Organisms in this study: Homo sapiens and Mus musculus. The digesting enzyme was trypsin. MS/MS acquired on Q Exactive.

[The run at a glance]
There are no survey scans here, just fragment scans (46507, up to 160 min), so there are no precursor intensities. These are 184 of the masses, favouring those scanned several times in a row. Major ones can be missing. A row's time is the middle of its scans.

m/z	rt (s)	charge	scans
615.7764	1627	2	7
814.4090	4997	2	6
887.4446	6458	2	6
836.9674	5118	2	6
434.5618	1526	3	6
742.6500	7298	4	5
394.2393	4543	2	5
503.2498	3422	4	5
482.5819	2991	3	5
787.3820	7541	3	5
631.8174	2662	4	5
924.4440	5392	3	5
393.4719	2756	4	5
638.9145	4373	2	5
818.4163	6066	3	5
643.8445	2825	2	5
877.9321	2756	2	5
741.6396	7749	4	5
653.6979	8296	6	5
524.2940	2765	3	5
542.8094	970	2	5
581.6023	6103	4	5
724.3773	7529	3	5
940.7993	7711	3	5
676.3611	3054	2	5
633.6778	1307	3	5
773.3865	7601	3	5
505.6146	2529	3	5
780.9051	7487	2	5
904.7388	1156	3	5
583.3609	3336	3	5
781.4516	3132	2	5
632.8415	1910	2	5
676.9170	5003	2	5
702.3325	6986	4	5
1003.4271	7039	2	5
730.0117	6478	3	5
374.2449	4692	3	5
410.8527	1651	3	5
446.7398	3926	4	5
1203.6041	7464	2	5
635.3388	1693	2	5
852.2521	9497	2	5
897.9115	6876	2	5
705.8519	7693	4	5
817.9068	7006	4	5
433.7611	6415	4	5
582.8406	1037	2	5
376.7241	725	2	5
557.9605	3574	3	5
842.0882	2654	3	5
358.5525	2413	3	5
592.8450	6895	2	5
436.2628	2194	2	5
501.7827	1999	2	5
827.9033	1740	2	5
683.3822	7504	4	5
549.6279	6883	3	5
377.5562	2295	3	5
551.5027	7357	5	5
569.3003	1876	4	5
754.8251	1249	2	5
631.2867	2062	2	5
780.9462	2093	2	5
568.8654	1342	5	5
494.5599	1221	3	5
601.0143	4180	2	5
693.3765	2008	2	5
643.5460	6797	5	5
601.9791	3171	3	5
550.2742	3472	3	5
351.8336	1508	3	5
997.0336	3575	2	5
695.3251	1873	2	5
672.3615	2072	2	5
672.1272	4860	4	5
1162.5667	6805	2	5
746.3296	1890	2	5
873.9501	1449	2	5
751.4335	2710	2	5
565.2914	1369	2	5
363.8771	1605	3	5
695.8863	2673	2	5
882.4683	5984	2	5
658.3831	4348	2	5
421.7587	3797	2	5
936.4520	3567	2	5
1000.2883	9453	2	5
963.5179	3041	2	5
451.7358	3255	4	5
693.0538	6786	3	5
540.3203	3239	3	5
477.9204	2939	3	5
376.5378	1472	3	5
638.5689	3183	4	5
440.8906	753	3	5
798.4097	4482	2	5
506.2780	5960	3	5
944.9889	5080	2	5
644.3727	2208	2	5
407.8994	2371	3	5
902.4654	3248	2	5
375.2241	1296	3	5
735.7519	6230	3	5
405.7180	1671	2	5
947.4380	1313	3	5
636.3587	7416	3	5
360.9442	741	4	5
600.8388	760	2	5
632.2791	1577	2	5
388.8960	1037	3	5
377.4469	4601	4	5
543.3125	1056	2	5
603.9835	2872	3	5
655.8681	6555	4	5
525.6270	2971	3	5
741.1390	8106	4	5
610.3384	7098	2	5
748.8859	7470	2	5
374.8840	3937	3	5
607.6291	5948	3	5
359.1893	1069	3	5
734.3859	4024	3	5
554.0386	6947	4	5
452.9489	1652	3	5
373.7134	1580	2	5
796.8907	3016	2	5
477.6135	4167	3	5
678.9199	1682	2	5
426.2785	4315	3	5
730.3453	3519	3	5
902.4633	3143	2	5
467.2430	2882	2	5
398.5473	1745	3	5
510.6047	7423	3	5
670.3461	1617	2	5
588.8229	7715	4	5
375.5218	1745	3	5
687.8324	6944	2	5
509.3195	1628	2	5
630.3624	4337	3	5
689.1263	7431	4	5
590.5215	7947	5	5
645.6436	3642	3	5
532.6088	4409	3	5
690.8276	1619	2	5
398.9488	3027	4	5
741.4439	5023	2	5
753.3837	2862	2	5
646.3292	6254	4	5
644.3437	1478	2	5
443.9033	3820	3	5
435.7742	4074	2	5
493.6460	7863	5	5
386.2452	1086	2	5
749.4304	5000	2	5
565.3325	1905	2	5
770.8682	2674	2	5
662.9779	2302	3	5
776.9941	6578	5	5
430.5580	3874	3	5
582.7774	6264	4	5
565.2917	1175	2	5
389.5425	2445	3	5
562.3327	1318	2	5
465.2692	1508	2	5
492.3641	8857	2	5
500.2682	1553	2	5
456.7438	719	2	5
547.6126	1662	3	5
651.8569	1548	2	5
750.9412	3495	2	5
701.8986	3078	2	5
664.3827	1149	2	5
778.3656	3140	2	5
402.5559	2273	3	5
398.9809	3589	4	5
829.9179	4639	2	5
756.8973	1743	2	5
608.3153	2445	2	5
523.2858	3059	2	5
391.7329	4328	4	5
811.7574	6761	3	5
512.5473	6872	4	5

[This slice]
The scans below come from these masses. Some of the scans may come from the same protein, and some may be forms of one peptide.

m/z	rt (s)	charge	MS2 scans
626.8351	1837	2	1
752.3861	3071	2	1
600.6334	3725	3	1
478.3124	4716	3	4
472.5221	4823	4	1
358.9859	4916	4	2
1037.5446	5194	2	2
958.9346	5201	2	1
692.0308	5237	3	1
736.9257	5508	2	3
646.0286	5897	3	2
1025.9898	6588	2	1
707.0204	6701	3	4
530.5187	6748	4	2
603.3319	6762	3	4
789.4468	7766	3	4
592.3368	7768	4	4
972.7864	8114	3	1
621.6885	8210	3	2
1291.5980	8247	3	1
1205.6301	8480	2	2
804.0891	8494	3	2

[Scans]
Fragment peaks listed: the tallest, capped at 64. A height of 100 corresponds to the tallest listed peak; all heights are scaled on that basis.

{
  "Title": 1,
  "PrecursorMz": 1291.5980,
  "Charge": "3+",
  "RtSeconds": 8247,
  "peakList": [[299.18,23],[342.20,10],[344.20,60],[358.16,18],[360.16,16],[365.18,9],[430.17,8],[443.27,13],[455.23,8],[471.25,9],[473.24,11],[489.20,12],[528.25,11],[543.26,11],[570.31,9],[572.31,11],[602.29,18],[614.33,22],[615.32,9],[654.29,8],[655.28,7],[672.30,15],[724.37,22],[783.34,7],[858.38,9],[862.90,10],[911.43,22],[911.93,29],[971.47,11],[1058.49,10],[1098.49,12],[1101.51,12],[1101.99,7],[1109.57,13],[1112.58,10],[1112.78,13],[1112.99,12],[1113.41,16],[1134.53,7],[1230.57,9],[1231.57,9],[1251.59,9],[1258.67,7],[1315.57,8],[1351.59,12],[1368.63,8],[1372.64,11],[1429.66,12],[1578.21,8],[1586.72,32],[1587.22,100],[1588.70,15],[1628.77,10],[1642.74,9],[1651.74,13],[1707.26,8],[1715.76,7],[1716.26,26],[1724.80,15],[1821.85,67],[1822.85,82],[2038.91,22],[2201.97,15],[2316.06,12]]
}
Putative IDs:
* VLMVEEPSMNLEWLYGC[Carbamidomethyl]PPPYHTFEEPVYMKS (good)
From: Cytochrome c oxidase subunit 1 (MT-CO1, P00395)
Identified fragments: 344.20 is b3; 358.16 is internal-VEE; 360.16 is internal-MVE; 365.18 is y3; 430.17 is internal-PSMN; 443.27 is b4; 455.23 is internal-PPPY; 473.24 is internal-LMVE; 489.20 is internal-MVEE; 528.25 is y4; 543.26 is internal-NLEW; 572.31 is b5; 672.30 is internal-PSMNLE; 724.37 is y6; 862.90 is y14²⁺; 911.43 is y15²⁺; 911.93 is y15²⁺+i; 1230.57 is y10; 1231.57 is y10+i; 1372.64 is b12; 1578.21 is y26-NH3²⁺; 1586.72 is y26²⁺; 1587.22 is y26²⁺+i; 1707.26 is y28-NH3²⁺; 1715.76 is y28²⁺; 1716.26 is y28²⁺+i; 1724.80 is y14; 1821.85 is y15; 1822.85 is y15+i; 2038.91 is y17; 2201.97 is y18

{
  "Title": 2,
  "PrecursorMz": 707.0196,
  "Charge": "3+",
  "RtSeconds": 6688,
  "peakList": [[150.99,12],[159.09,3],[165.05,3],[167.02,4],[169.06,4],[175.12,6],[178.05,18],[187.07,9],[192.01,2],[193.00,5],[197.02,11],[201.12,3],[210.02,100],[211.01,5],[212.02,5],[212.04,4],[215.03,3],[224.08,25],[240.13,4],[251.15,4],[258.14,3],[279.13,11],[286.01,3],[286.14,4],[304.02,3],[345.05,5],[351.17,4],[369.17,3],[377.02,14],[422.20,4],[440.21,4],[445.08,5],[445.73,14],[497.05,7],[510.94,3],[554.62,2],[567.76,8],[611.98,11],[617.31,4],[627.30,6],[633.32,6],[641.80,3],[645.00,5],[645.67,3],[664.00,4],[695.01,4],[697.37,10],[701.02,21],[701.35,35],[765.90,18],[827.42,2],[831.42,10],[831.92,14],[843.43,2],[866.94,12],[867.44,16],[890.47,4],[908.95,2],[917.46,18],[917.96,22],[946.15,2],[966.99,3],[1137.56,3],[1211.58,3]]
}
Putative IDs:
* EGVTAMHKLFDWANTSRR (firm)
From: ATPase family AAA domain-containing protein 3A (ATAD3A, Q9NVI7) (or a close relative)
Identified fragments: 159.09 is imm(W); 169.06 is b2-H2O; 175.12 is y1; 187.07 is b2; 251.15 is y4-H2O²⁺; 258.14 is a3; 286.14 is b3; 369.17 is b4-H2O; 440.21 is b5-H2O; 445.73 is y7²⁺; 611.98 is y15³⁺; 633.32 is y10²⁺; 645.00 is y16³⁺; 664.00 is y17³⁺; 697.37 is y11²⁺; 701.02 is p-H2O³⁺; 701.35 is p-NH3³⁺; 765.90 is y12²⁺; 831.42 is y13²⁺; 831.92 is y13²⁺+i; 866.94 is y14²⁺; 867.44 is y14²⁺+i; 908.95 is y15-NH3²⁺; 917.46 is y15²⁺; 917.96 is y15²⁺+i; 966.99 is y16²⁺; 1211.58 is b11-H2O

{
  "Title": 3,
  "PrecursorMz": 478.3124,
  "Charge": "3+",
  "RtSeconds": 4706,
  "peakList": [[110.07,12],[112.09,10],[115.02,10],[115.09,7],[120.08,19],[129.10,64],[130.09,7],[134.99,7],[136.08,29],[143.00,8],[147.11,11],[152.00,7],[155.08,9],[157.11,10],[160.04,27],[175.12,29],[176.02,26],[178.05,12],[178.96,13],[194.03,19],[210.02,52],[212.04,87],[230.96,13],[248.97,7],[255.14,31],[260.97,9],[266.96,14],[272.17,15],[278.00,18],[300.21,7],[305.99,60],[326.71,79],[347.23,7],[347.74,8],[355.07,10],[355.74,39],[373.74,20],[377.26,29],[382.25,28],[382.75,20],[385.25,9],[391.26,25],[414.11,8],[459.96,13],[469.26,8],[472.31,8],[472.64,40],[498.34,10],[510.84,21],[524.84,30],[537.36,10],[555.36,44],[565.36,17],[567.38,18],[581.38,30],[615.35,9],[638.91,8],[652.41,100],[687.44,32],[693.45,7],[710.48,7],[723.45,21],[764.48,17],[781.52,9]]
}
Putative IDs:
* RRVGLKAPGIIPR (firm)
From: ATP synthase F(1) complex subunit alpha, mitochondrial (ATP5F1A, P25705)
Identified fragments: 112.09 is imm(R-NH3); 155.08 is internal-PG; 157.11 is b2²⁺; 175.12 is y1; 255.14 is y2-NH3; 272.17 is y2; 326.71 is y6²⁺; 347.23 is b6-NH3²⁺; 355.74 is b6²⁺; 382.25 is b7-H2O²⁺; 382.75 is b7-NH3²⁺; 385.25 is y3; 391.26 is b7²⁺; 472.31 is p-H2O³⁺; 472.64 is p-NH3³⁺; 498.34 is y4; 524.84 is b10²⁺; 555.36 is y5; 565.36 is b5-NH3; 581.38 is b11²⁺; 638.91 is y12²⁺; 652.41 is y6; 693.45 is b6-NH3; 710.48 is b6; 723.45 is y7; 764.48 is b7-NH3; 781.52 is b7

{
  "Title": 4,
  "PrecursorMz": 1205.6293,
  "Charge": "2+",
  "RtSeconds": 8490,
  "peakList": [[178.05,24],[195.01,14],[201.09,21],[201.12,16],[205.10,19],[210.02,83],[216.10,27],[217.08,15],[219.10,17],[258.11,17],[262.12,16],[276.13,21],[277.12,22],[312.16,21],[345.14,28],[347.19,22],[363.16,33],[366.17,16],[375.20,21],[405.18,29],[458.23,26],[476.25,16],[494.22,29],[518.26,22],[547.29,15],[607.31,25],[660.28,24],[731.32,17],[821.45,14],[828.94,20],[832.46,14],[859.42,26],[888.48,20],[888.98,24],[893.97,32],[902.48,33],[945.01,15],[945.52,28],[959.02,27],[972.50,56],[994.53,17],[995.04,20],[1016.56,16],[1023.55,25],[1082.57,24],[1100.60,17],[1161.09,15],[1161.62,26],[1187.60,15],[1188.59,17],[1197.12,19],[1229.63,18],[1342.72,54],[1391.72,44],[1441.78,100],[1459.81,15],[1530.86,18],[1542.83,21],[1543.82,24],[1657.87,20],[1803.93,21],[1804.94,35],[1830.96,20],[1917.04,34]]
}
Putative IDs:
* ISEQSDAKLKEIVTNFLAGFEA (firm)
From: ATP synthase F(1) complex subunit alpha, mitochondrial (ATP5F1A, P25705)
Identified fragments: 201.09 is y2-H2O; 201.12 is b2; 205.10 is internal-GF; 216.10 is internal-QS; 217.08 is internal-SE; 219.10 is y2; 258.11 is internal-EQ; 262.12 is internal-NF; 276.13 is internal-AGF; 277.12 is internal-FE; 312.16 is b3-H2O; 345.14 is internal-SEQ; 363.16 is internal-TNF; 366.17 is y3; 375.20 is internal-NFL; 405.18 is y4-H2O; 458.23 is b4; 476.25 is internal-TNFL; 494.22 is y5; 607.31 is y6; 660.28 is b6; 731.32 is b7; 828.94 is b15²⁺; 859.42 is b8; 893.97 is b16-NH3²⁺; 902.48 is b16²⁺; 959.02 is b17²⁺; 972.50 is b9; 994.53 is b18²⁺; 1082.57 is b10-H2O; 1100.60 is b10; 1161.09 is b21²⁺; 1197.12 is p-NH3²⁺; 1229.63 is b11; 1342.72 is b12; 1441.78 is b13; 1542.83 is b14; 1543.82 is b14+i; 1803.93 is b16; 1804.94 is b16+i; 1917.04 is b17

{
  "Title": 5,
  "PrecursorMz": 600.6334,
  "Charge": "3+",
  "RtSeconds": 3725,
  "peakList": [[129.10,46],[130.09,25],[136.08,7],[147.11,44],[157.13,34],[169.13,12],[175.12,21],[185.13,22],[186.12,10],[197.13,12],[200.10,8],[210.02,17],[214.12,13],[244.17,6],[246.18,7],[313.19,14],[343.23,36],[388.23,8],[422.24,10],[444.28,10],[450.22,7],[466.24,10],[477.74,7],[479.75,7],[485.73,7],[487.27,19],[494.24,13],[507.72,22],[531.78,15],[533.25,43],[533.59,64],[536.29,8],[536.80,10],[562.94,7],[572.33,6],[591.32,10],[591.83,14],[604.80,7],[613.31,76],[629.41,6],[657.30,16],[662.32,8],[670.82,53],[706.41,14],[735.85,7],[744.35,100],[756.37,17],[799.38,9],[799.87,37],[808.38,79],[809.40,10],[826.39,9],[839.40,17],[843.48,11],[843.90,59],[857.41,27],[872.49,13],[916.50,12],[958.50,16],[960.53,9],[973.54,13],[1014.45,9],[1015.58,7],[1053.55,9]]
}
Putative IDs:
* LAQFDYGRKC[Carbamidomethyl]SEVAR (firm)
From: ATPase family AAA domain-containing protein 3A (ATAD3A, Q9NVI7) (or a close relative)
Identified fragments: 136.08 is imm(Y); 157.13 is a2; 175.12 is y1; 185.13 is b2; 200.10 is internal-AQ; 313.19 is b3; 531.78 is y9²⁺; 604.80 is y10-NH3²⁺; 613.31 is y10²⁺; 670.82 is y11²⁺; 735.85 is y12-NH3²⁺; 744.35 is y12²⁺; 799.38 is y13-H2O²⁺; 799.87 is y13-NH3²⁺; 808.38 is y13²⁺; 843.90 is y14²⁺
Probable second peptide in the scan: GAIDHYVTPVK (2+, m/z 600.32): 147.11 is y1; 246.18 is y2; 343.23 is y3; 444.28 is y4; 494.24 is b5; 657.30 is b6; 706.41 is y6; 756.37 is b7; 857.41 is b8; 958.50 is y8

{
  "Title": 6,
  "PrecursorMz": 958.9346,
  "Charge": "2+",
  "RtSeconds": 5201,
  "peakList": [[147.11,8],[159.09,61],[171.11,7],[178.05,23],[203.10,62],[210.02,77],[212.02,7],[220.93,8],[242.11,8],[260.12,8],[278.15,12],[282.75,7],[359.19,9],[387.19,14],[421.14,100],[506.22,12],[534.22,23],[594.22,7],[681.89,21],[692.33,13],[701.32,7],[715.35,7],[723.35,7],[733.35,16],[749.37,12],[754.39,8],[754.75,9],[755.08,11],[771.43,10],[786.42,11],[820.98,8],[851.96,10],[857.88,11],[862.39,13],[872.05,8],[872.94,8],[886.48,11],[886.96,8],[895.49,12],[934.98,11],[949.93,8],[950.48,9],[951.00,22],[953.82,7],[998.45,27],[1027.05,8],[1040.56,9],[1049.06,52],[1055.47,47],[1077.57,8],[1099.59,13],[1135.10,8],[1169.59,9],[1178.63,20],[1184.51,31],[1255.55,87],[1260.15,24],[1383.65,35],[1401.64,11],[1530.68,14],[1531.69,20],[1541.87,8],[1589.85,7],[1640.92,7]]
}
Putative IDs:
* MCWLKAEGPGRGDEPSPS (firm)
From: ATPase family AAA domain-containing protein 3A (ATAD3A, Q9NVI7)
Identified fragments: 159.09 is imm(W); 203.10 is y2; 387.19 is y4; 421.14 is b3; 506.22 is a4; 534.22 is b4; 692.33 is y14²⁺; 701.32 is b13²⁺; 715.35 is b6-H2O; 733.35 is b6; 857.88 is b16²⁺; 862.39 is b7; 949.93 is p-H2O²⁺; 998.45 is y10; 1055.47 is y11; 1184.51 is y12; 1255.55 is y13; 1383.65 is y14; 1401.64 is b13; 1530.68 is b14; 1531.69 is b14+i

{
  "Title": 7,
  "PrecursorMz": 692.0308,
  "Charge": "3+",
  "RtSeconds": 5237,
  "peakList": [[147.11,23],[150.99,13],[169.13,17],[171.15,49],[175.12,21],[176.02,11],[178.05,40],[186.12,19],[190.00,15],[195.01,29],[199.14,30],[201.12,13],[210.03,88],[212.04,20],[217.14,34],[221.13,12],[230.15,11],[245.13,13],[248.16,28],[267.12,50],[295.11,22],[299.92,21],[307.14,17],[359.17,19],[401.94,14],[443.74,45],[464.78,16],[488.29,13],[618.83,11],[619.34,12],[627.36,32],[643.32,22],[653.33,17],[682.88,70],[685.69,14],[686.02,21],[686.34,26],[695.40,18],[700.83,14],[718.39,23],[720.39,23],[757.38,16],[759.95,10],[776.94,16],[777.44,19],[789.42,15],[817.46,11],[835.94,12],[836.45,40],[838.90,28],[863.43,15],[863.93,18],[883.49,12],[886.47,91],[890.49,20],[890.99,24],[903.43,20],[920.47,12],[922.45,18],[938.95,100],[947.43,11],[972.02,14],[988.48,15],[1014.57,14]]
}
Putative IDs:
* MYFDKYVLKPATEGKQR (firm)
From: ATPase family AAA domain-containing protein 3A (ATAD3A, Q9NVI7)
Identified fragments: 175.12 is y1; 267.12 is a2; 295.11 is b2; 443.74 is y8²⁺; 488.29 is y4; 686.02 is p-H2O³⁺; 695.40 is y12²⁺; 718.39 is y6; 789.42 is y7; 886.47 is y8; 890.49 is y15²⁺; 890.99 is y15²⁺+i; 947.43 is b7; 972.02 is y16²⁺; 1014.57 is y9

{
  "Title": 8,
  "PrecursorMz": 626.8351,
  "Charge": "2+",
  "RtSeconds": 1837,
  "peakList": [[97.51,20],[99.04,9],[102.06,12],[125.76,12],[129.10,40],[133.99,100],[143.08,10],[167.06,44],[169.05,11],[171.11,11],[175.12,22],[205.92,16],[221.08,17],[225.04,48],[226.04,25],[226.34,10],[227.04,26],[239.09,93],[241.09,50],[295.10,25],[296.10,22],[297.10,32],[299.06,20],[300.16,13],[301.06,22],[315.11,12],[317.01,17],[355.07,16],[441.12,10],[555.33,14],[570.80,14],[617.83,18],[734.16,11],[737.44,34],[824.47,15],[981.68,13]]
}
Putative IDs:
* LGEESPSLHKR (good)
From: tRNA-dihydrouridine(20) synthase [NAD(P)+]-like (DUS2, Q9NX74)
Identified fragments: 102.06 is imm(E); 171.11 is b2; 175.12 is y1; 300.16 is b3; 617.83 is p-H2O²⁺; 737.44 is y6; 824.47 is y7

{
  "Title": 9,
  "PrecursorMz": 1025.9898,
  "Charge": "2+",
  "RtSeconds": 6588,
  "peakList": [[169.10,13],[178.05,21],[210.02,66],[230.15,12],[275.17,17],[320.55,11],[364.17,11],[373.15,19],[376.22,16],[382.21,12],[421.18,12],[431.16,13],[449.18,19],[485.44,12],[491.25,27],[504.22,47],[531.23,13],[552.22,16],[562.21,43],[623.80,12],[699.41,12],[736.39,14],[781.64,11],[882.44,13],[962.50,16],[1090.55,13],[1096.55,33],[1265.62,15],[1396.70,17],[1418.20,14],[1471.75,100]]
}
Putative IDs:
* GGYGGGMPANVQMQLVDTKAG (good)
From: CDC42 small effector protein 2 (CDC42SE2, Q9NRR3)
Identified fragments: 169.10 is internal-PA; 275.17 is y3; 376.22 is y4; 382.21 is internal-PANV; 421.18 is a6; 431.16 is b6-H2O; 449.18 is b6; 491.25 is y5; 562.21 is b7-H2O; 736.39 is y14²⁺; 962.50 is y9; 1090.55 is y10; 1471.75 is y14

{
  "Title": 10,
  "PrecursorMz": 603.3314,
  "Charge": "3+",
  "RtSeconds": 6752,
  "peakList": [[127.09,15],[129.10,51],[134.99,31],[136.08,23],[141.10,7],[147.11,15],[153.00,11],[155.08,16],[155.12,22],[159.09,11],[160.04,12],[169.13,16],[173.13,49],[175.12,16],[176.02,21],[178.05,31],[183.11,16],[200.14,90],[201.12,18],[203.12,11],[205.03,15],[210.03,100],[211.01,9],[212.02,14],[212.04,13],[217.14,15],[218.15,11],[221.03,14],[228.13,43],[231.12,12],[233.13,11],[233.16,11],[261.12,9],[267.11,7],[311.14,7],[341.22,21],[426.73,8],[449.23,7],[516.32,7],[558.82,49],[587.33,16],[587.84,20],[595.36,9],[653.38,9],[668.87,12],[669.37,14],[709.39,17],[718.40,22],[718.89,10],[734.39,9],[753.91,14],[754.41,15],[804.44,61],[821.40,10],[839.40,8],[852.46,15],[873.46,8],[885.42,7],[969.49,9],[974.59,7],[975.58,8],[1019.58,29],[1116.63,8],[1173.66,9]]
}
Putative IDs:
* NILMYGPPGTGKTLFAK (firm)
From: ATPase family AAA domain-containing protein 3A (ATAD3A, Q9NVI7)
Identified fragments: 129.10 is y1-H2O; 136.08 is imm(Y); 147.11 is y1; 183.11 is y3²⁺; 200.14 is a2; 201.12 is y2-NH3; 218.15 is y2; 228.13 is b2; 341.22 is b3; 558.82 is y11²⁺; 587.33 is y12²⁺; 587.84 is y12²⁺+i; 668.87 is y13²⁺; 669.37 is y13²⁺+i; 734.39 is y14²⁺; 1019.58 is y10; 1116.63 is y11; 1173.66 is y12

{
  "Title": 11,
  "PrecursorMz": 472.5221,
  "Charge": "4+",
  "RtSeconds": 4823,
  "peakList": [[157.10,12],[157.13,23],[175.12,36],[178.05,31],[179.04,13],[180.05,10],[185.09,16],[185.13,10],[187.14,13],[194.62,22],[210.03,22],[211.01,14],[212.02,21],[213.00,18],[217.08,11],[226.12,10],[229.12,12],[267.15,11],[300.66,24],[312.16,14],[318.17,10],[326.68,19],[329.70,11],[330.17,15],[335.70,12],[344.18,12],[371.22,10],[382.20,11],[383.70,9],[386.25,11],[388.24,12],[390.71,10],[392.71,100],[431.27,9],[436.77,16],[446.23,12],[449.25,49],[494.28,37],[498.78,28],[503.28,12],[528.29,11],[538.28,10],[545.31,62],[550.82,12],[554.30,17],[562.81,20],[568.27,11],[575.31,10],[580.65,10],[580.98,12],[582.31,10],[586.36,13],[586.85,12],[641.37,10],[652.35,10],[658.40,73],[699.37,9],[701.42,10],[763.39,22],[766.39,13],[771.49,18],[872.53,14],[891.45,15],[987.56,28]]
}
Putative IDs:
* QTGKTSIAIDTIINQKR (firm)
From: ATP synthase F(1) complex subunit alpha, mitochondrial (ATP5F1A, P25705)
Identified fragments: 175.12 is y1; 312.16 is internal-IDT-H2O; 329.70 is y5²⁺; 330.17 is internal-IDT; 386.25 is y6²⁺; 431.27 is y3; 436.77 is y7²⁺; 494.28 is y8²⁺; 528.29 is y4-NH3; 545.31 is y4; 550.82 is y9²⁺; 641.37 is y5-NH3; 658.40 is y5; 699.37 is b7-NH3; 771.49 is y6; 872.53 is y7; 987.56 is y8

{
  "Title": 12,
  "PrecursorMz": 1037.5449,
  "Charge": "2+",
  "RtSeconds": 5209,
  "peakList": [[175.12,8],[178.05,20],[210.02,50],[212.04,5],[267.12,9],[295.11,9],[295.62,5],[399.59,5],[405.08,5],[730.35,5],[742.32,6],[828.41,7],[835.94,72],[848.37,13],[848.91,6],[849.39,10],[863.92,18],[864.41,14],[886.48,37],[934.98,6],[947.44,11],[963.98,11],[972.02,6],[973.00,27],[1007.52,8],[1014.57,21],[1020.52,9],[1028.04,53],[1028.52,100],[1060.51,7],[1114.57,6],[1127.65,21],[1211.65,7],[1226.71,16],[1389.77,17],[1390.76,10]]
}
The same neutral mass as scan 7, at another charge and at about the same time. The peaks in common include that scan's b2, b7, y1, y8, y9 and y16²⁺.
Putative IDs:
* MYFDKYVLKPATEGKQR (firm)
From: ATPase family AAA domain-containing protein 3A (ATAD3A, Q9NVI7)
Identified fragments: 175.12 is y1; 267.12 is a2; 295.11 is b2; 848.37 is b6; 886.48 is y8; 947.44 is b7; 972.02 is y16²⁺; 1014.57 is y9; 1028.52 is p-H2O²⁺; 1060.51 is b8; 1127.65 is y10; 1226.71 is y11; 1389.77 is y12

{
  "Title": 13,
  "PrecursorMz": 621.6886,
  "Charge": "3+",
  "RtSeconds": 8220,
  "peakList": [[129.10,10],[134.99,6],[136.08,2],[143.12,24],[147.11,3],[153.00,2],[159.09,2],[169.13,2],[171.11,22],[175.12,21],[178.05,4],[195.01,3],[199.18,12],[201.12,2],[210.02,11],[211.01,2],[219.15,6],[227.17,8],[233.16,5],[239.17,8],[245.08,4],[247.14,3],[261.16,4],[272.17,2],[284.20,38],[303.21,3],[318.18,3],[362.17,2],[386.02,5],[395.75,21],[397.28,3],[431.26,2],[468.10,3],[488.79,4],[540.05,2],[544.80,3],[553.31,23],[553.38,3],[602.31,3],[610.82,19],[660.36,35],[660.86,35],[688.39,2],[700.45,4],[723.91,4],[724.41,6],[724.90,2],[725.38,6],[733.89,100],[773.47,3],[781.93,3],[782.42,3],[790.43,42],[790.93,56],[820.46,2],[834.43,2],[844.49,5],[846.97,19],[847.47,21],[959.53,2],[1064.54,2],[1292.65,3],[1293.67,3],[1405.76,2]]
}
Putative IDs:
* GLLLFVDEADAFLRKR (firm)
From: ATPase family AAA domain-containing protein 3A (ATAD3A, Q9NVI7) (or a close relative)
Identified fragments: 143.12 is a2; 171.11 is b2; 175.12 is y1; 199.18 is internal-LL-CO; 219.15 is internal-FV-CO; 227.17 is internal-LL; 233.16 is internal-LF-CO; 245.08 is internal-DE; 247.14 is internal-FV; 261.16 is internal-LF; 284.20 is b3; 303.21 is y2; 362.17 is internal-FVD; 395.75 is y6²⁺; 397.28 is b4; 488.79 is y8²⁺; 553.31 is y9²⁺; 602.31 is y10-NH3²⁺; 610.82 is y10²⁺; 660.36 is y11²⁺; 660.86 is y11²⁺+i; 725.38 is y12-NH3²⁺; 733.89 is y12²⁺; 773.47 is y6-NH3; 790.43 is y13²⁺; 790.93 is y13²⁺+i; 846.97 is y14²⁺; 847.47 is y14²⁺+i; 959.53 is y8-NH3

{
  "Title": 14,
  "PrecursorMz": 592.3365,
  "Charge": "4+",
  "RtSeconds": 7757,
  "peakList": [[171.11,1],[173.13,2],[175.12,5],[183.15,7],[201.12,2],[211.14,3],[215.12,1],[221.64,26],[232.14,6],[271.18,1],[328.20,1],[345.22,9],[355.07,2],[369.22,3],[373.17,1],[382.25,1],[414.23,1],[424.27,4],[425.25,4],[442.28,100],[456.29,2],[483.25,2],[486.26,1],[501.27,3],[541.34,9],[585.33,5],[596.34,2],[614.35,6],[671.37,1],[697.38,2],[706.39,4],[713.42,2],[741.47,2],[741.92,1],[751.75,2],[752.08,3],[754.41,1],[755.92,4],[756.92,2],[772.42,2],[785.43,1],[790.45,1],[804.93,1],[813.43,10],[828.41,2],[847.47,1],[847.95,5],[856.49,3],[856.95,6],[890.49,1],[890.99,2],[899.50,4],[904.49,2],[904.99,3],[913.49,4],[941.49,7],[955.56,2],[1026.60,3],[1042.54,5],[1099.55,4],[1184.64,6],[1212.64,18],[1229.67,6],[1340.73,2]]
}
Putative IDs:
* ISVREPMQTGIKAVDSLVPIGR (firm)
From: ATP synthase F(1) complex subunit alpha, mitochondrial (ATP5F1A, P25705)
Identified fragments: 171.11 is internal-GI; 173.13 is a2; 175.12 is y1; 183.15 is internal-PI-CO; 201.12 is b2; 211.14 is internal-PI; 215.12 is y2-NH3; 221.64 is y4²⁺; 232.14 is y2; 271.18 is y5²⁺; 328.20 is y3-NH3; 345.22 is y3; 373.17 is internal-AVDS; 414.23 is internal-KAVD; 424.27 is y4-H2O; 425.25 is y4-NH3; 442.28 is y4; 456.29 is b4; 541.34 is y5; 585.33 is b5; 697.38 is b13-H2O²⁺; 706.39 is b13²⁺; 713.42 is y14²⁺; 751.75 is y21³⁺; 752.08 is y21³⁺+i; 755.92 is b14²⁺; 785.43 is a7; 813.43 is b7; 847.95 is b16-H2O²⁺; 856.49 is y8; 856.95 is b16²⁺; 904.49 is b17-H2O²⁺; 904.99 is b17-NH3²⁺; 913.49 is b17²⁺; 941.49 is b8; 955.56 is y9; 1026.60 is y10; 1042.54 is b9; 1099.55 is b10; 1184.64 is a11; 1212.64 is b11; 1340.73 is b12

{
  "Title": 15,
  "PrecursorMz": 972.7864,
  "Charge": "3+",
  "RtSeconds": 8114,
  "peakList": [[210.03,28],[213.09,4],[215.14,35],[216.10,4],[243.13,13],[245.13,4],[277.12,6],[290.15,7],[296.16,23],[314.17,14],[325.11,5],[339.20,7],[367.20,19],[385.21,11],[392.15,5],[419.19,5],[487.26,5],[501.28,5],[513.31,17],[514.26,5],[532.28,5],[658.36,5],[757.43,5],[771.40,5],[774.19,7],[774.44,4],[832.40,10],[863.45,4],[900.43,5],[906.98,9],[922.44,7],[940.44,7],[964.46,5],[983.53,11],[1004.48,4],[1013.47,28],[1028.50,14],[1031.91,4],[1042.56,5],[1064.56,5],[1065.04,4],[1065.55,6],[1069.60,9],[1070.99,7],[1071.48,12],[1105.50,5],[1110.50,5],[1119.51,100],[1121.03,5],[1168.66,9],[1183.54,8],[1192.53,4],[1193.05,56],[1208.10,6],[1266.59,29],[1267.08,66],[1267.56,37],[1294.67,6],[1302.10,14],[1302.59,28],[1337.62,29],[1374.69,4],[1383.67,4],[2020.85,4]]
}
Putative IDs:
* EIAAFFPDFSEQRWYEEEEPQLR (firm)
From: Nucleoside diphosphate kinase 6 (NME6, O75414)
Identified fragments: 213.09 is internal-PD; 215.14 is a2; 243.13 is b2; 245.13 is internal-FP; 290.15 is internal-AAF; 296.16 is b3-H2O; 314.17 is b3; 339.20 is internal-PQL; 367.20 is b4-H2O; 385.21 is b4; 513.31 is y4; 514.26 is b5-H2O; 532.28 is b5; 771.40 is y6; 900.43 is y7; 1004.48 is y15-H2O²⁺; 1013.47 is y15²⁺; 1070.99 is y16²⁺; 1110.50 is y17-H2O²⁺; 1119.51 is y17²⁺; 1192.53 is y9; 1193.05 is y18²⁺; 1266.59 is y19²⁺; 1267.08 is y19²⁺+i; 1302.10 is y20²⁺; 1302.59 is y20²⁺+i; 1337.62 is y21²⁺

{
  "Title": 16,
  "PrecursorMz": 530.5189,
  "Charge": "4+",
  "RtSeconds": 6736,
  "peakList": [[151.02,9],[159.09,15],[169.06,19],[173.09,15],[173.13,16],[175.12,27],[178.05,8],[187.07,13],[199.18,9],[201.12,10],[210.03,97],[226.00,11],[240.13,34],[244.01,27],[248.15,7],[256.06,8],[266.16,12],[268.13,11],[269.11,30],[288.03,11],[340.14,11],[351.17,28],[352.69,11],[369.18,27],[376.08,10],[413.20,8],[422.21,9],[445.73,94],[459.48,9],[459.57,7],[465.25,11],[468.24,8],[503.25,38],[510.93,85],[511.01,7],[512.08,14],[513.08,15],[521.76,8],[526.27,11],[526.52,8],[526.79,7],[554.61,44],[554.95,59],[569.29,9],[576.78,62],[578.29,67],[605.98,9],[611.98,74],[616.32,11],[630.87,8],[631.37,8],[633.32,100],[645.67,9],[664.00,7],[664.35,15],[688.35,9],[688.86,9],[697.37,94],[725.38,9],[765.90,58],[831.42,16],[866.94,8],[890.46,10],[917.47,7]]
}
The same neutral mass as scan 2, at another charge. Shared peaks include that scan's y10²⁺, y11²⁺, y12²⁺, y13²⁺, y14²⁺, y15²⁺, y15³⁺ and y17³⁺.
Putative IDs:
* EGVTAMHKLFDWANTSRR (firm)
From: ATPase family AAA domain-containing protein 3A (ATAD3A, Q9NVI7) (or a close relative)
Identified fragments: 159.09 is imm(W); 169.06 is b2-H2O; 173.09 is internal-TA; 173.13 is internal-VT-CO; 175.12 is y1; 187.07 is b2; 201.12 is internal-VT; 266.16 is internal-HK; 268.13 is b3-H2O; 269.11 is internal-MH; 340.14 is internal-AMH; 352.69 is y6²⁺; 369.18 is b4-H2O; 445.73 is y7²⁺; 465.25 is y11³⁺; 503.25 is y8²⁺; 510.93 is y12³⁺; 554.61 is y13³⁺; 554.95 is y13³⁺+i; 576.78 is y9²⁺; 578.29 is y14³⁺; 611.98 is y15³⁺; 616.32 is y5-NH3; 633.32 is y10²⁺; 664.00 is y17³⁺; 688.86 is y11-NH3²⁺; 697.37 is y11²⁺; 765.90 is y12²⁺; 831.42 is y13²⁺; 866.94 is y14²⁺; 890.46 is y7; 917.47 is y15²⁺

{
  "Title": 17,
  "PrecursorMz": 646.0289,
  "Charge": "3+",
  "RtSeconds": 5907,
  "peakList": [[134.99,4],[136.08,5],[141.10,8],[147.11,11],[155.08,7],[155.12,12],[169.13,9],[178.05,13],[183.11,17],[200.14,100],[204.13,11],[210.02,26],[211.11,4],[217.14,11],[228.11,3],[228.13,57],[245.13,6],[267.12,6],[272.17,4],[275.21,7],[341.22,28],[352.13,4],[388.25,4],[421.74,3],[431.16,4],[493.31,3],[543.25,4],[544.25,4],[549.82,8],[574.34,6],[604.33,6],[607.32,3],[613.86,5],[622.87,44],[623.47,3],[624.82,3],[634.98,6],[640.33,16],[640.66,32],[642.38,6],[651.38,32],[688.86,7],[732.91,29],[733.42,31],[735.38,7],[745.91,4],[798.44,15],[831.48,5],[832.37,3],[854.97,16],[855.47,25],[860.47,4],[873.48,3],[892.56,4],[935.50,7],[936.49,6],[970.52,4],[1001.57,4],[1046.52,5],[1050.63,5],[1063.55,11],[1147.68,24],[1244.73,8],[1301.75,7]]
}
Relative to scan 10, this peptide measures about 128.09 Da heavier. The peaks in common include that scan's b2, b3 and y1. Shifted by that mass, divided by the ion's charge: scan 10's y10 to 1147.68 (y11 here), y11 to 1244.73 (y12 here), y11²⁺ to 622.87 (y12²⁺ here), y12 to 1301.75 (y13 here), y12²⁺ to 651.38 (y13²⁺ here).
Putative IDs:
* NILMYGPPGTGKTLFAKK (firm)
From: ATPase family AAA domain-containing protein 3A (ATAD3A, Q9NVI7)
Identified fragments: 136.08 is imm(Y); 147.11 is y1; 155.08 is internal-GP; 200.14 is a2; 211.11 is b2-NH3; 217.14 is internal-LM-CO; 228.13 is b2; 245.13 is internal-LM; 275.21 is y2; 341.22 is b3; 352.13 is internal-MYG; 493.31 is y4; 574.34 is y11²⁺; 613.86 is y12-H2O²⁺; 622.87 is y12²⁺; 642.38 is y13-H2O²⁺; 651.38 is y13²⁺; 732.91 is y14²⁺; 733.42 is y14²⁺+i; 798.44 is y15²⁺; 854.97 is y16²⁺; 855.47 is y16²⁺+i; 892.56 is y8; 1050.63 is y10; 1147.68 is y11; 1244.73 is y12; 1301.75 is y13

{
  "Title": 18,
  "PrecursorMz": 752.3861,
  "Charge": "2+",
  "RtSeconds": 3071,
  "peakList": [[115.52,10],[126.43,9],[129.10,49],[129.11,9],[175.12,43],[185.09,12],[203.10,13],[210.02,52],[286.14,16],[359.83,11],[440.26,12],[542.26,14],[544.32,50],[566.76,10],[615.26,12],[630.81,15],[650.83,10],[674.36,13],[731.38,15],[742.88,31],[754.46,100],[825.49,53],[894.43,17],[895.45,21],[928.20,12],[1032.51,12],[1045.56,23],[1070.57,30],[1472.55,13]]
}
Putative IDs:
* TTTENMAPIPGSKR isolated at M+1 (good)
From: Centrosome-associated protein 350 (CEP350, Q5VT06)
Identified fragments: 175.12 is y1; 185.09 is b2-H2O; 203.10 is b2; 286.14 is b3-H2O; 544.32 is y5; 650.83 is y12²⁺; 742.88 is p-H2O²⁺; 754.46 is y7; 825.49 is y8; 1070.57 is y10

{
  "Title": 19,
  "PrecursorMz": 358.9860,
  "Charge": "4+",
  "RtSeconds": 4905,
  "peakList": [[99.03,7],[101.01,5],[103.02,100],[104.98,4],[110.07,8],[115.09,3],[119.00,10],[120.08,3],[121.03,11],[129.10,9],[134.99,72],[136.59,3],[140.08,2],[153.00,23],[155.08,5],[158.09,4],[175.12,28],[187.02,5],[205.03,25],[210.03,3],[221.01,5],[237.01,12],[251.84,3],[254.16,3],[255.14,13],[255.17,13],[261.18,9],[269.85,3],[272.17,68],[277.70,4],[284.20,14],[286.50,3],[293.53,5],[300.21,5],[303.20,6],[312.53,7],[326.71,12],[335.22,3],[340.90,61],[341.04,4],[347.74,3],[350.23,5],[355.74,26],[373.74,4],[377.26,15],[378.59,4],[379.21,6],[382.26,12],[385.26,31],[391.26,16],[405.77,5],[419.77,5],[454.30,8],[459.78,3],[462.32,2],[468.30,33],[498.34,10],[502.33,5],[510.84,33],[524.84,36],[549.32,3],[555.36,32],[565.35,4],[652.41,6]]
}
The same neutral mass as scan 3, in a different charge state, but 3 min later. Recurring here: that scan's b10²⁺, y1, y2, y3, y4, y5, y6 and y6²⁺.
Putative IDs:
* RRVGLKAPGIIPR (firm)
From: ATP synthase F(1) complex subunit alpha, mitochondrial (ATP5F1A, P25705)
Identified fragments: 136.59 is y2²⁺; 155.08 is internal-PG; 158.09 is y1-NH3; 175.12 is y1; 254.16 is y2-H2O; 255.14 is y2-NH3; 261.18 is b7³⁺; 272.17 is y2; 284.20 is internal-GII; 293.53 is b8³⁺; 312.53 is b9³⁺; 326.71 is y6²⁺; 350.23 is b10³⁺; 355.74 is b6²⁺; 382.26 is b7-H2O²⁺; 385.26 is y3; 391.26 is b7²⁺; 459.78 is b9-NH3²⁺; 468.30 is b9²⁺; 498.34 is y4; 524.84 is b10²⁺; 555.36 is y5; 565.35 is b5-NH3; 652.41 is y6

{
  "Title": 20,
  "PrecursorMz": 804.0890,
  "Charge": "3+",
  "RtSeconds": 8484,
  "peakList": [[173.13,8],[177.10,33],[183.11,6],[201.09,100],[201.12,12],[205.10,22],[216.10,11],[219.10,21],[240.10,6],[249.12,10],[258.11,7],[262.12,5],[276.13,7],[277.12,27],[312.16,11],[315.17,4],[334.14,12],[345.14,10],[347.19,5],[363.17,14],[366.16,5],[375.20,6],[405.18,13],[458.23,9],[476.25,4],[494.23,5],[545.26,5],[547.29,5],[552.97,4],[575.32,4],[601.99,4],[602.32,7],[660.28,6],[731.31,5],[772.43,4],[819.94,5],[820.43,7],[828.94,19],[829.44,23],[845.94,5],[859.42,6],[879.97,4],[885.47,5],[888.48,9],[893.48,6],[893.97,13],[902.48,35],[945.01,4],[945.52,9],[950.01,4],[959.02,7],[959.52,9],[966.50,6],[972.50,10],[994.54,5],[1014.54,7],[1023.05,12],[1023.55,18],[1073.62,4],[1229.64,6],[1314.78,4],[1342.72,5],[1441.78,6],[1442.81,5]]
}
The same neutral mass as scan 4, in a different charge state and at about the same time. Recurring here: that scan's b13, b15²⁺, b16²⁺, b17²⁺, b18²⁺, y2, y3 and y5.
Putative IDs:
* ISEQSDAKLKEIVTNFLAGFEA (firm)
From: ATP synthase F(1) complex subunit alpha, mitochondrial (ATP5F1A, P25705)
Identified fragments: 173.13 is a2; 177.10 is internal-GF-CO; 183.11 is b2-H2O; 201.09 is y2-H2O; 201.12 is b2; 205.10 is internal-GF; 216.10 is internal-QS; 219.10 is y2; 240.10 is internal-EQ-H2O; 249.12 is internal-FE-CO; 258.11 is internal-EQ; 262.12 is internal-NF; 276.13 is internal-AGF; 277.12 is internal-FE; 312.16 is b3-H2O; 315.17 is internal-DAK; 334.14 is internal-GFE; 345.14 is internal-SEQ; 363.17 is internal-TNF; 366.16 is y3; 375.20 is internal-NFL; 405.18 is y4-H2O; 458.23 is b4; 476.25 is internal-TNFL; 494.23 is y5; 545.26 is b5; 660.28 is b6; 731.31 is b7; 819.94 is b15-H2O²⁺; 820.43 is b15-NH3²⁺; 828.94 is b15²⁺; 829.44 is b15²⁺+i; 859.42 is b8; 893.48 is b16-H2O²⁺; 893.97 is b16-NH3²⁺; 902.48 is b16²⁺; 950.01 is b17-H2O²⁺; 959.02 is b17²⁺; 959.52 is b17²⁺+i; 972.50 is b9; 994.54 is b18²⁺; 1014.54 is b19-NH3²⁺; 1023.05 is b19²⁺; 1023.55 is b19²⁺+i; 1229.64 is b11; 1342.72 is b12; 1441.78 is b13

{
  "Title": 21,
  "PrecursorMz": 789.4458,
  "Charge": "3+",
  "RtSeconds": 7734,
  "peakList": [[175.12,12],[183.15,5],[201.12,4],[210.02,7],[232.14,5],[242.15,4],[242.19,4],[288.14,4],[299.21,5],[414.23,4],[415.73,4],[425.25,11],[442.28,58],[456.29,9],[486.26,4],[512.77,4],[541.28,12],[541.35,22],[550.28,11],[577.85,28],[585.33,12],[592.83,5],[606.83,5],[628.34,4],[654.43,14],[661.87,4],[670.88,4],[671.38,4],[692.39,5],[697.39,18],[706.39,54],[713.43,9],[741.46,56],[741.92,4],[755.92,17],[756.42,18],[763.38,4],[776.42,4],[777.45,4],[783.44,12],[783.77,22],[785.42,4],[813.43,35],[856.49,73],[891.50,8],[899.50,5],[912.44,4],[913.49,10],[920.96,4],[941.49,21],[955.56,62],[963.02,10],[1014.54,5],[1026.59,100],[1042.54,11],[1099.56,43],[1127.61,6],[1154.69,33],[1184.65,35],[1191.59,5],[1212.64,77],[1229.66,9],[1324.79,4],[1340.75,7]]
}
The same neutral mass as scan 14, in a different charge state and at about the same time. The peaks in common include that scan's y1, y2, y4, y5, y8, y9, y10 and y14²⁺.
Putative IDs:
* ISVREPMQTGIKAVDSLVPIGR (firm)
From: ATP synthase F(1) complex subunit alpha, mitochondrial (ATP5F1A, P25705)
Identified fragments: 175.12 is y1; 201.12 is b2; 232.14 is y2; 242.19 is internal-IK; 299.21 is internal-GIK; 414.23 is internal-KAVD; 425.25 is y4-NH3; 442.28 is y4; 456.29 is b4; 512.77 is b9-H2O²⁺; 541.28 is b10-H2O²⁺; 541.35 is y5; 550.28 is b10²⁺; 577.85 is y11²⁺; 585.33 is b5; 606.83 is b11²⁺; 654.43 is y6; 661.87 is b12-H2O²⁺; 670.88 is b12²⁺; 671.38 is b12²⁺+i; 697.39 is b13-H2O²⁺; 706.39 is b13²⁺; 713.43 is y14²⁺; 741.46 is y7; 755.92 is b14²⁺; 756.42 is b14²⁺+i; 777.45 is y15²⁺; 783.44 is p-H2O³⁺; 783.77 is p-NH3³⁺; 813.43 is b7; 856.49 is y8; 891.50 is y17²⁺; 913.49 is b17²⁺; 941.49 is b8; 955.56 is y9; 963.02 is b18²⁺; 1014.54 is a9; 1026.59 is y10; 1042.54 is b9; 1099.56 is b10; 1154.69 is y11; 1184.65 is a11; 1212.64 is b11; 1324.79 is y13; 1340.75 is b12

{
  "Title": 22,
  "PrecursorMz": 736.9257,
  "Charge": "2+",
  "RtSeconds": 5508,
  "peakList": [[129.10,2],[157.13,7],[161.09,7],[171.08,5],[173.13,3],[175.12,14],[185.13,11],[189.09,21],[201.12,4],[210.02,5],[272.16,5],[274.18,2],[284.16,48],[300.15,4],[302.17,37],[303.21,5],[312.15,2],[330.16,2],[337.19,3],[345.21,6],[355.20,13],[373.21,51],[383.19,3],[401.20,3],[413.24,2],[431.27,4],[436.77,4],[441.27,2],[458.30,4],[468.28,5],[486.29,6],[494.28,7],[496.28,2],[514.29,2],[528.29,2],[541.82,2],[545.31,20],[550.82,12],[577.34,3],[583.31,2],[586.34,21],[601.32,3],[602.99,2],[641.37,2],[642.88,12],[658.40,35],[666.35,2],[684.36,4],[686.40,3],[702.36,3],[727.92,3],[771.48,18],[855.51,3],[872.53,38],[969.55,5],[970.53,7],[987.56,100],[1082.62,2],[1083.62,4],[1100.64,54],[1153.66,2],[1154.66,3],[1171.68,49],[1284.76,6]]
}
Against scan 11, this peptide measures about 414.22 Da lighter. Recurring here: that scan's y4, y5, y6, y7, y7²⁺, y8, y8²⁺ and y9²⁺.
Putative IDs:
* TSIAIDTIINQKR (firm)
From: ATP synthase F(1) complex subunit alpha, mitochondrial (ATP5F1A, P25705)
Identified fragments: 157.13 is internal-IA-CO; 161.09 is a2; 171.08 is b2-H2O; 173.13 is internal-SI-CO; 175.12 is y1; 185.13 is internal-IA; 189.09 is b2; 201.12 is internal-SI; 272.16 is internal-SIA; 274.18 is a3; 284.16 is b3-H2O; 300.15 is internal-AID; 302.17 is b3; 303.21 is y2; 312.15 is internal-IDT-H2O; 330.16 is internal-IDT; 345.21 is a4; 355.20 is b4-H2O; 373.21 is b4; 401.20 is internal-AIDT; 413.24 is internal-IAID; 431.27 is y3; 436.77 is y7²⁺; 458.30 is a5; 468.28 is b5-H2O; 486.29 is b5; 494.28 is y8²⁺; 528.29 is y4-NH3; 541.82 is y9-H2O²⁺; 545.31 is y4; 550.82 is y9²⁺; 577.34 is y10-H2O²⁺; 583.31 is b6-H2O; 586.34 is y10²⁺; 601.32 is b6; 641.37 is y5-NH3; 642.88 is y11²⁺; 658.40 is y5; 684.36 is b7-H2O; 686.40 is y12²⁺; 702.36 is b7; 727.92 is p-H2O²⁺; 771.48 is y6; 855.51 is y7-NH3; 872.53 is y7; 969.55 is y8-H2O; 970.53 is y8-NH3; 987.56 is y8; 1082.62 is y9-H2O; 1083.62 is y9-NH3; 1100.64 is y9; 1153.66 is y10-H2O; 1154.66 is y10-NH3; 1171.68 is y10; 1284.76 is y11

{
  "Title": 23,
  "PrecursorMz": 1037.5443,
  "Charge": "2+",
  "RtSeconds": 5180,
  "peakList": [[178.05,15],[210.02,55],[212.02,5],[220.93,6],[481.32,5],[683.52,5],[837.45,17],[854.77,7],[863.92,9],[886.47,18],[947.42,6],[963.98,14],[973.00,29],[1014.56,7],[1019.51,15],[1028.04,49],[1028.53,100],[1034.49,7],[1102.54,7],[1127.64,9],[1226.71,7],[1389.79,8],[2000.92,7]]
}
The same precursor as scan 12 and at about the same time. The peaks in common include scan 12's b7, y8, y9, y10, y11 and y12.
Putative IDs:
* MYFDKYVLKPATEGKQR (good)
From: ATPase family AAA domain-containing protein 3A (ATAD3A, Q9NVI7)
Identified fragments: 886.47 is y8; 947.42 is b7; 1014.56 is y9; 1028.53 is p-H2O²⁺; 1127.64 is y10; 1226.71 is y11; 1389.79 is y12

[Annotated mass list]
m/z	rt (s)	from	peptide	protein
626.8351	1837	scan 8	LGEESPSLHKR	DUS2
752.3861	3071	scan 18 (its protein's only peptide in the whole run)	TTTENMAPIPGSKR isolated at M+1	CEP350 (rests on one peptide)
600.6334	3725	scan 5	LAQFDYGRKC[Carbamidomethyl]SEVAR	ATAD3A (or a close relative)
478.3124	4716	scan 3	RRVGLKAPGIIPR	ATP5F1A
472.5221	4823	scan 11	QTGKTSIAIDTIINQKR	ATP5F1A
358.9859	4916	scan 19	RRVGLKAPGIIPR	ATP5F1A
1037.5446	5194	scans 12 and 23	MYFDKYVLKPATEGKQR	ATAD3A
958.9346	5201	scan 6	MCWLKAEGPGRGDEPSPS	ATAD3A
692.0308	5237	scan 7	MYFDKYVLKPATEGKQR	ATAD3A
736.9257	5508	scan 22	TSIAIDTIINQKR	ATP5F1A
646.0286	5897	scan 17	NILMYGPPGTGKTLFAKK	ATAD3A
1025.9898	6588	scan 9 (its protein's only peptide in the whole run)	GGYGGGMPANVQMQLVDTKAG	CDC42SE2 (rests on one peptide)
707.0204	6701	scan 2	EGVTAMHKLFDWANTSRR	ATAD3A (or a close relative)
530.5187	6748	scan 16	EGVTAMHKLFDWANTSRR	ATAD3A (or a close relative)
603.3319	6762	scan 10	NILMYGPPGTGKTLFAK	ATAD3A
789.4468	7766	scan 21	ISVREPMQTGIKAVDSLVPIGR	ATP5F1A
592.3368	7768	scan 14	ISVREPMQTGIKAVDSLVPIGR	ATP5F1A
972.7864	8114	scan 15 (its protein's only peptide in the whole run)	EIAAFFPDFSEQRWYEEEEPQLR	NME6 (rests on one peptide)
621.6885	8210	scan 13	GLLLFVDEADAFLRKR	ATAD3A (or a close relative)
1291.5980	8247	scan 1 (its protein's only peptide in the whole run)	VLMVEEPSMNLEWLYGC[Carbamidomethyl]PPPYHTFEEPVYMKS	MT-CO1 (rests on one peptide)
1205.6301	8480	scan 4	ISEQSDAKLKEIVTNFLAGFEA	ATP5F1A
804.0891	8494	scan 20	ISEQSDAKLKEIVTNFLAGFEA	ATP5F1A

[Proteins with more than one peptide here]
- Scans 2, 5, 6, 7, 10, 12, 13, 16, 17 and 23: 7 peptides of ATPase family AAA domain-containing protein 3A (ATAD3A, Q9NVI7). These scans cover residues 347-364, 387-420, 487-503, 506-520 and 569-586 of its 586 residues. 3 of the peptides could also come from a close relative.
- Scans 3, 4, 11, 14, 19, 20, 21 and 22: 5 peptides of ATP synthase F(1) complex subunit alpha, mitochondrial (ATP5F1A, P25705). These scans cover residues 170-204, 215-231 and 532-553 of its 553 residues.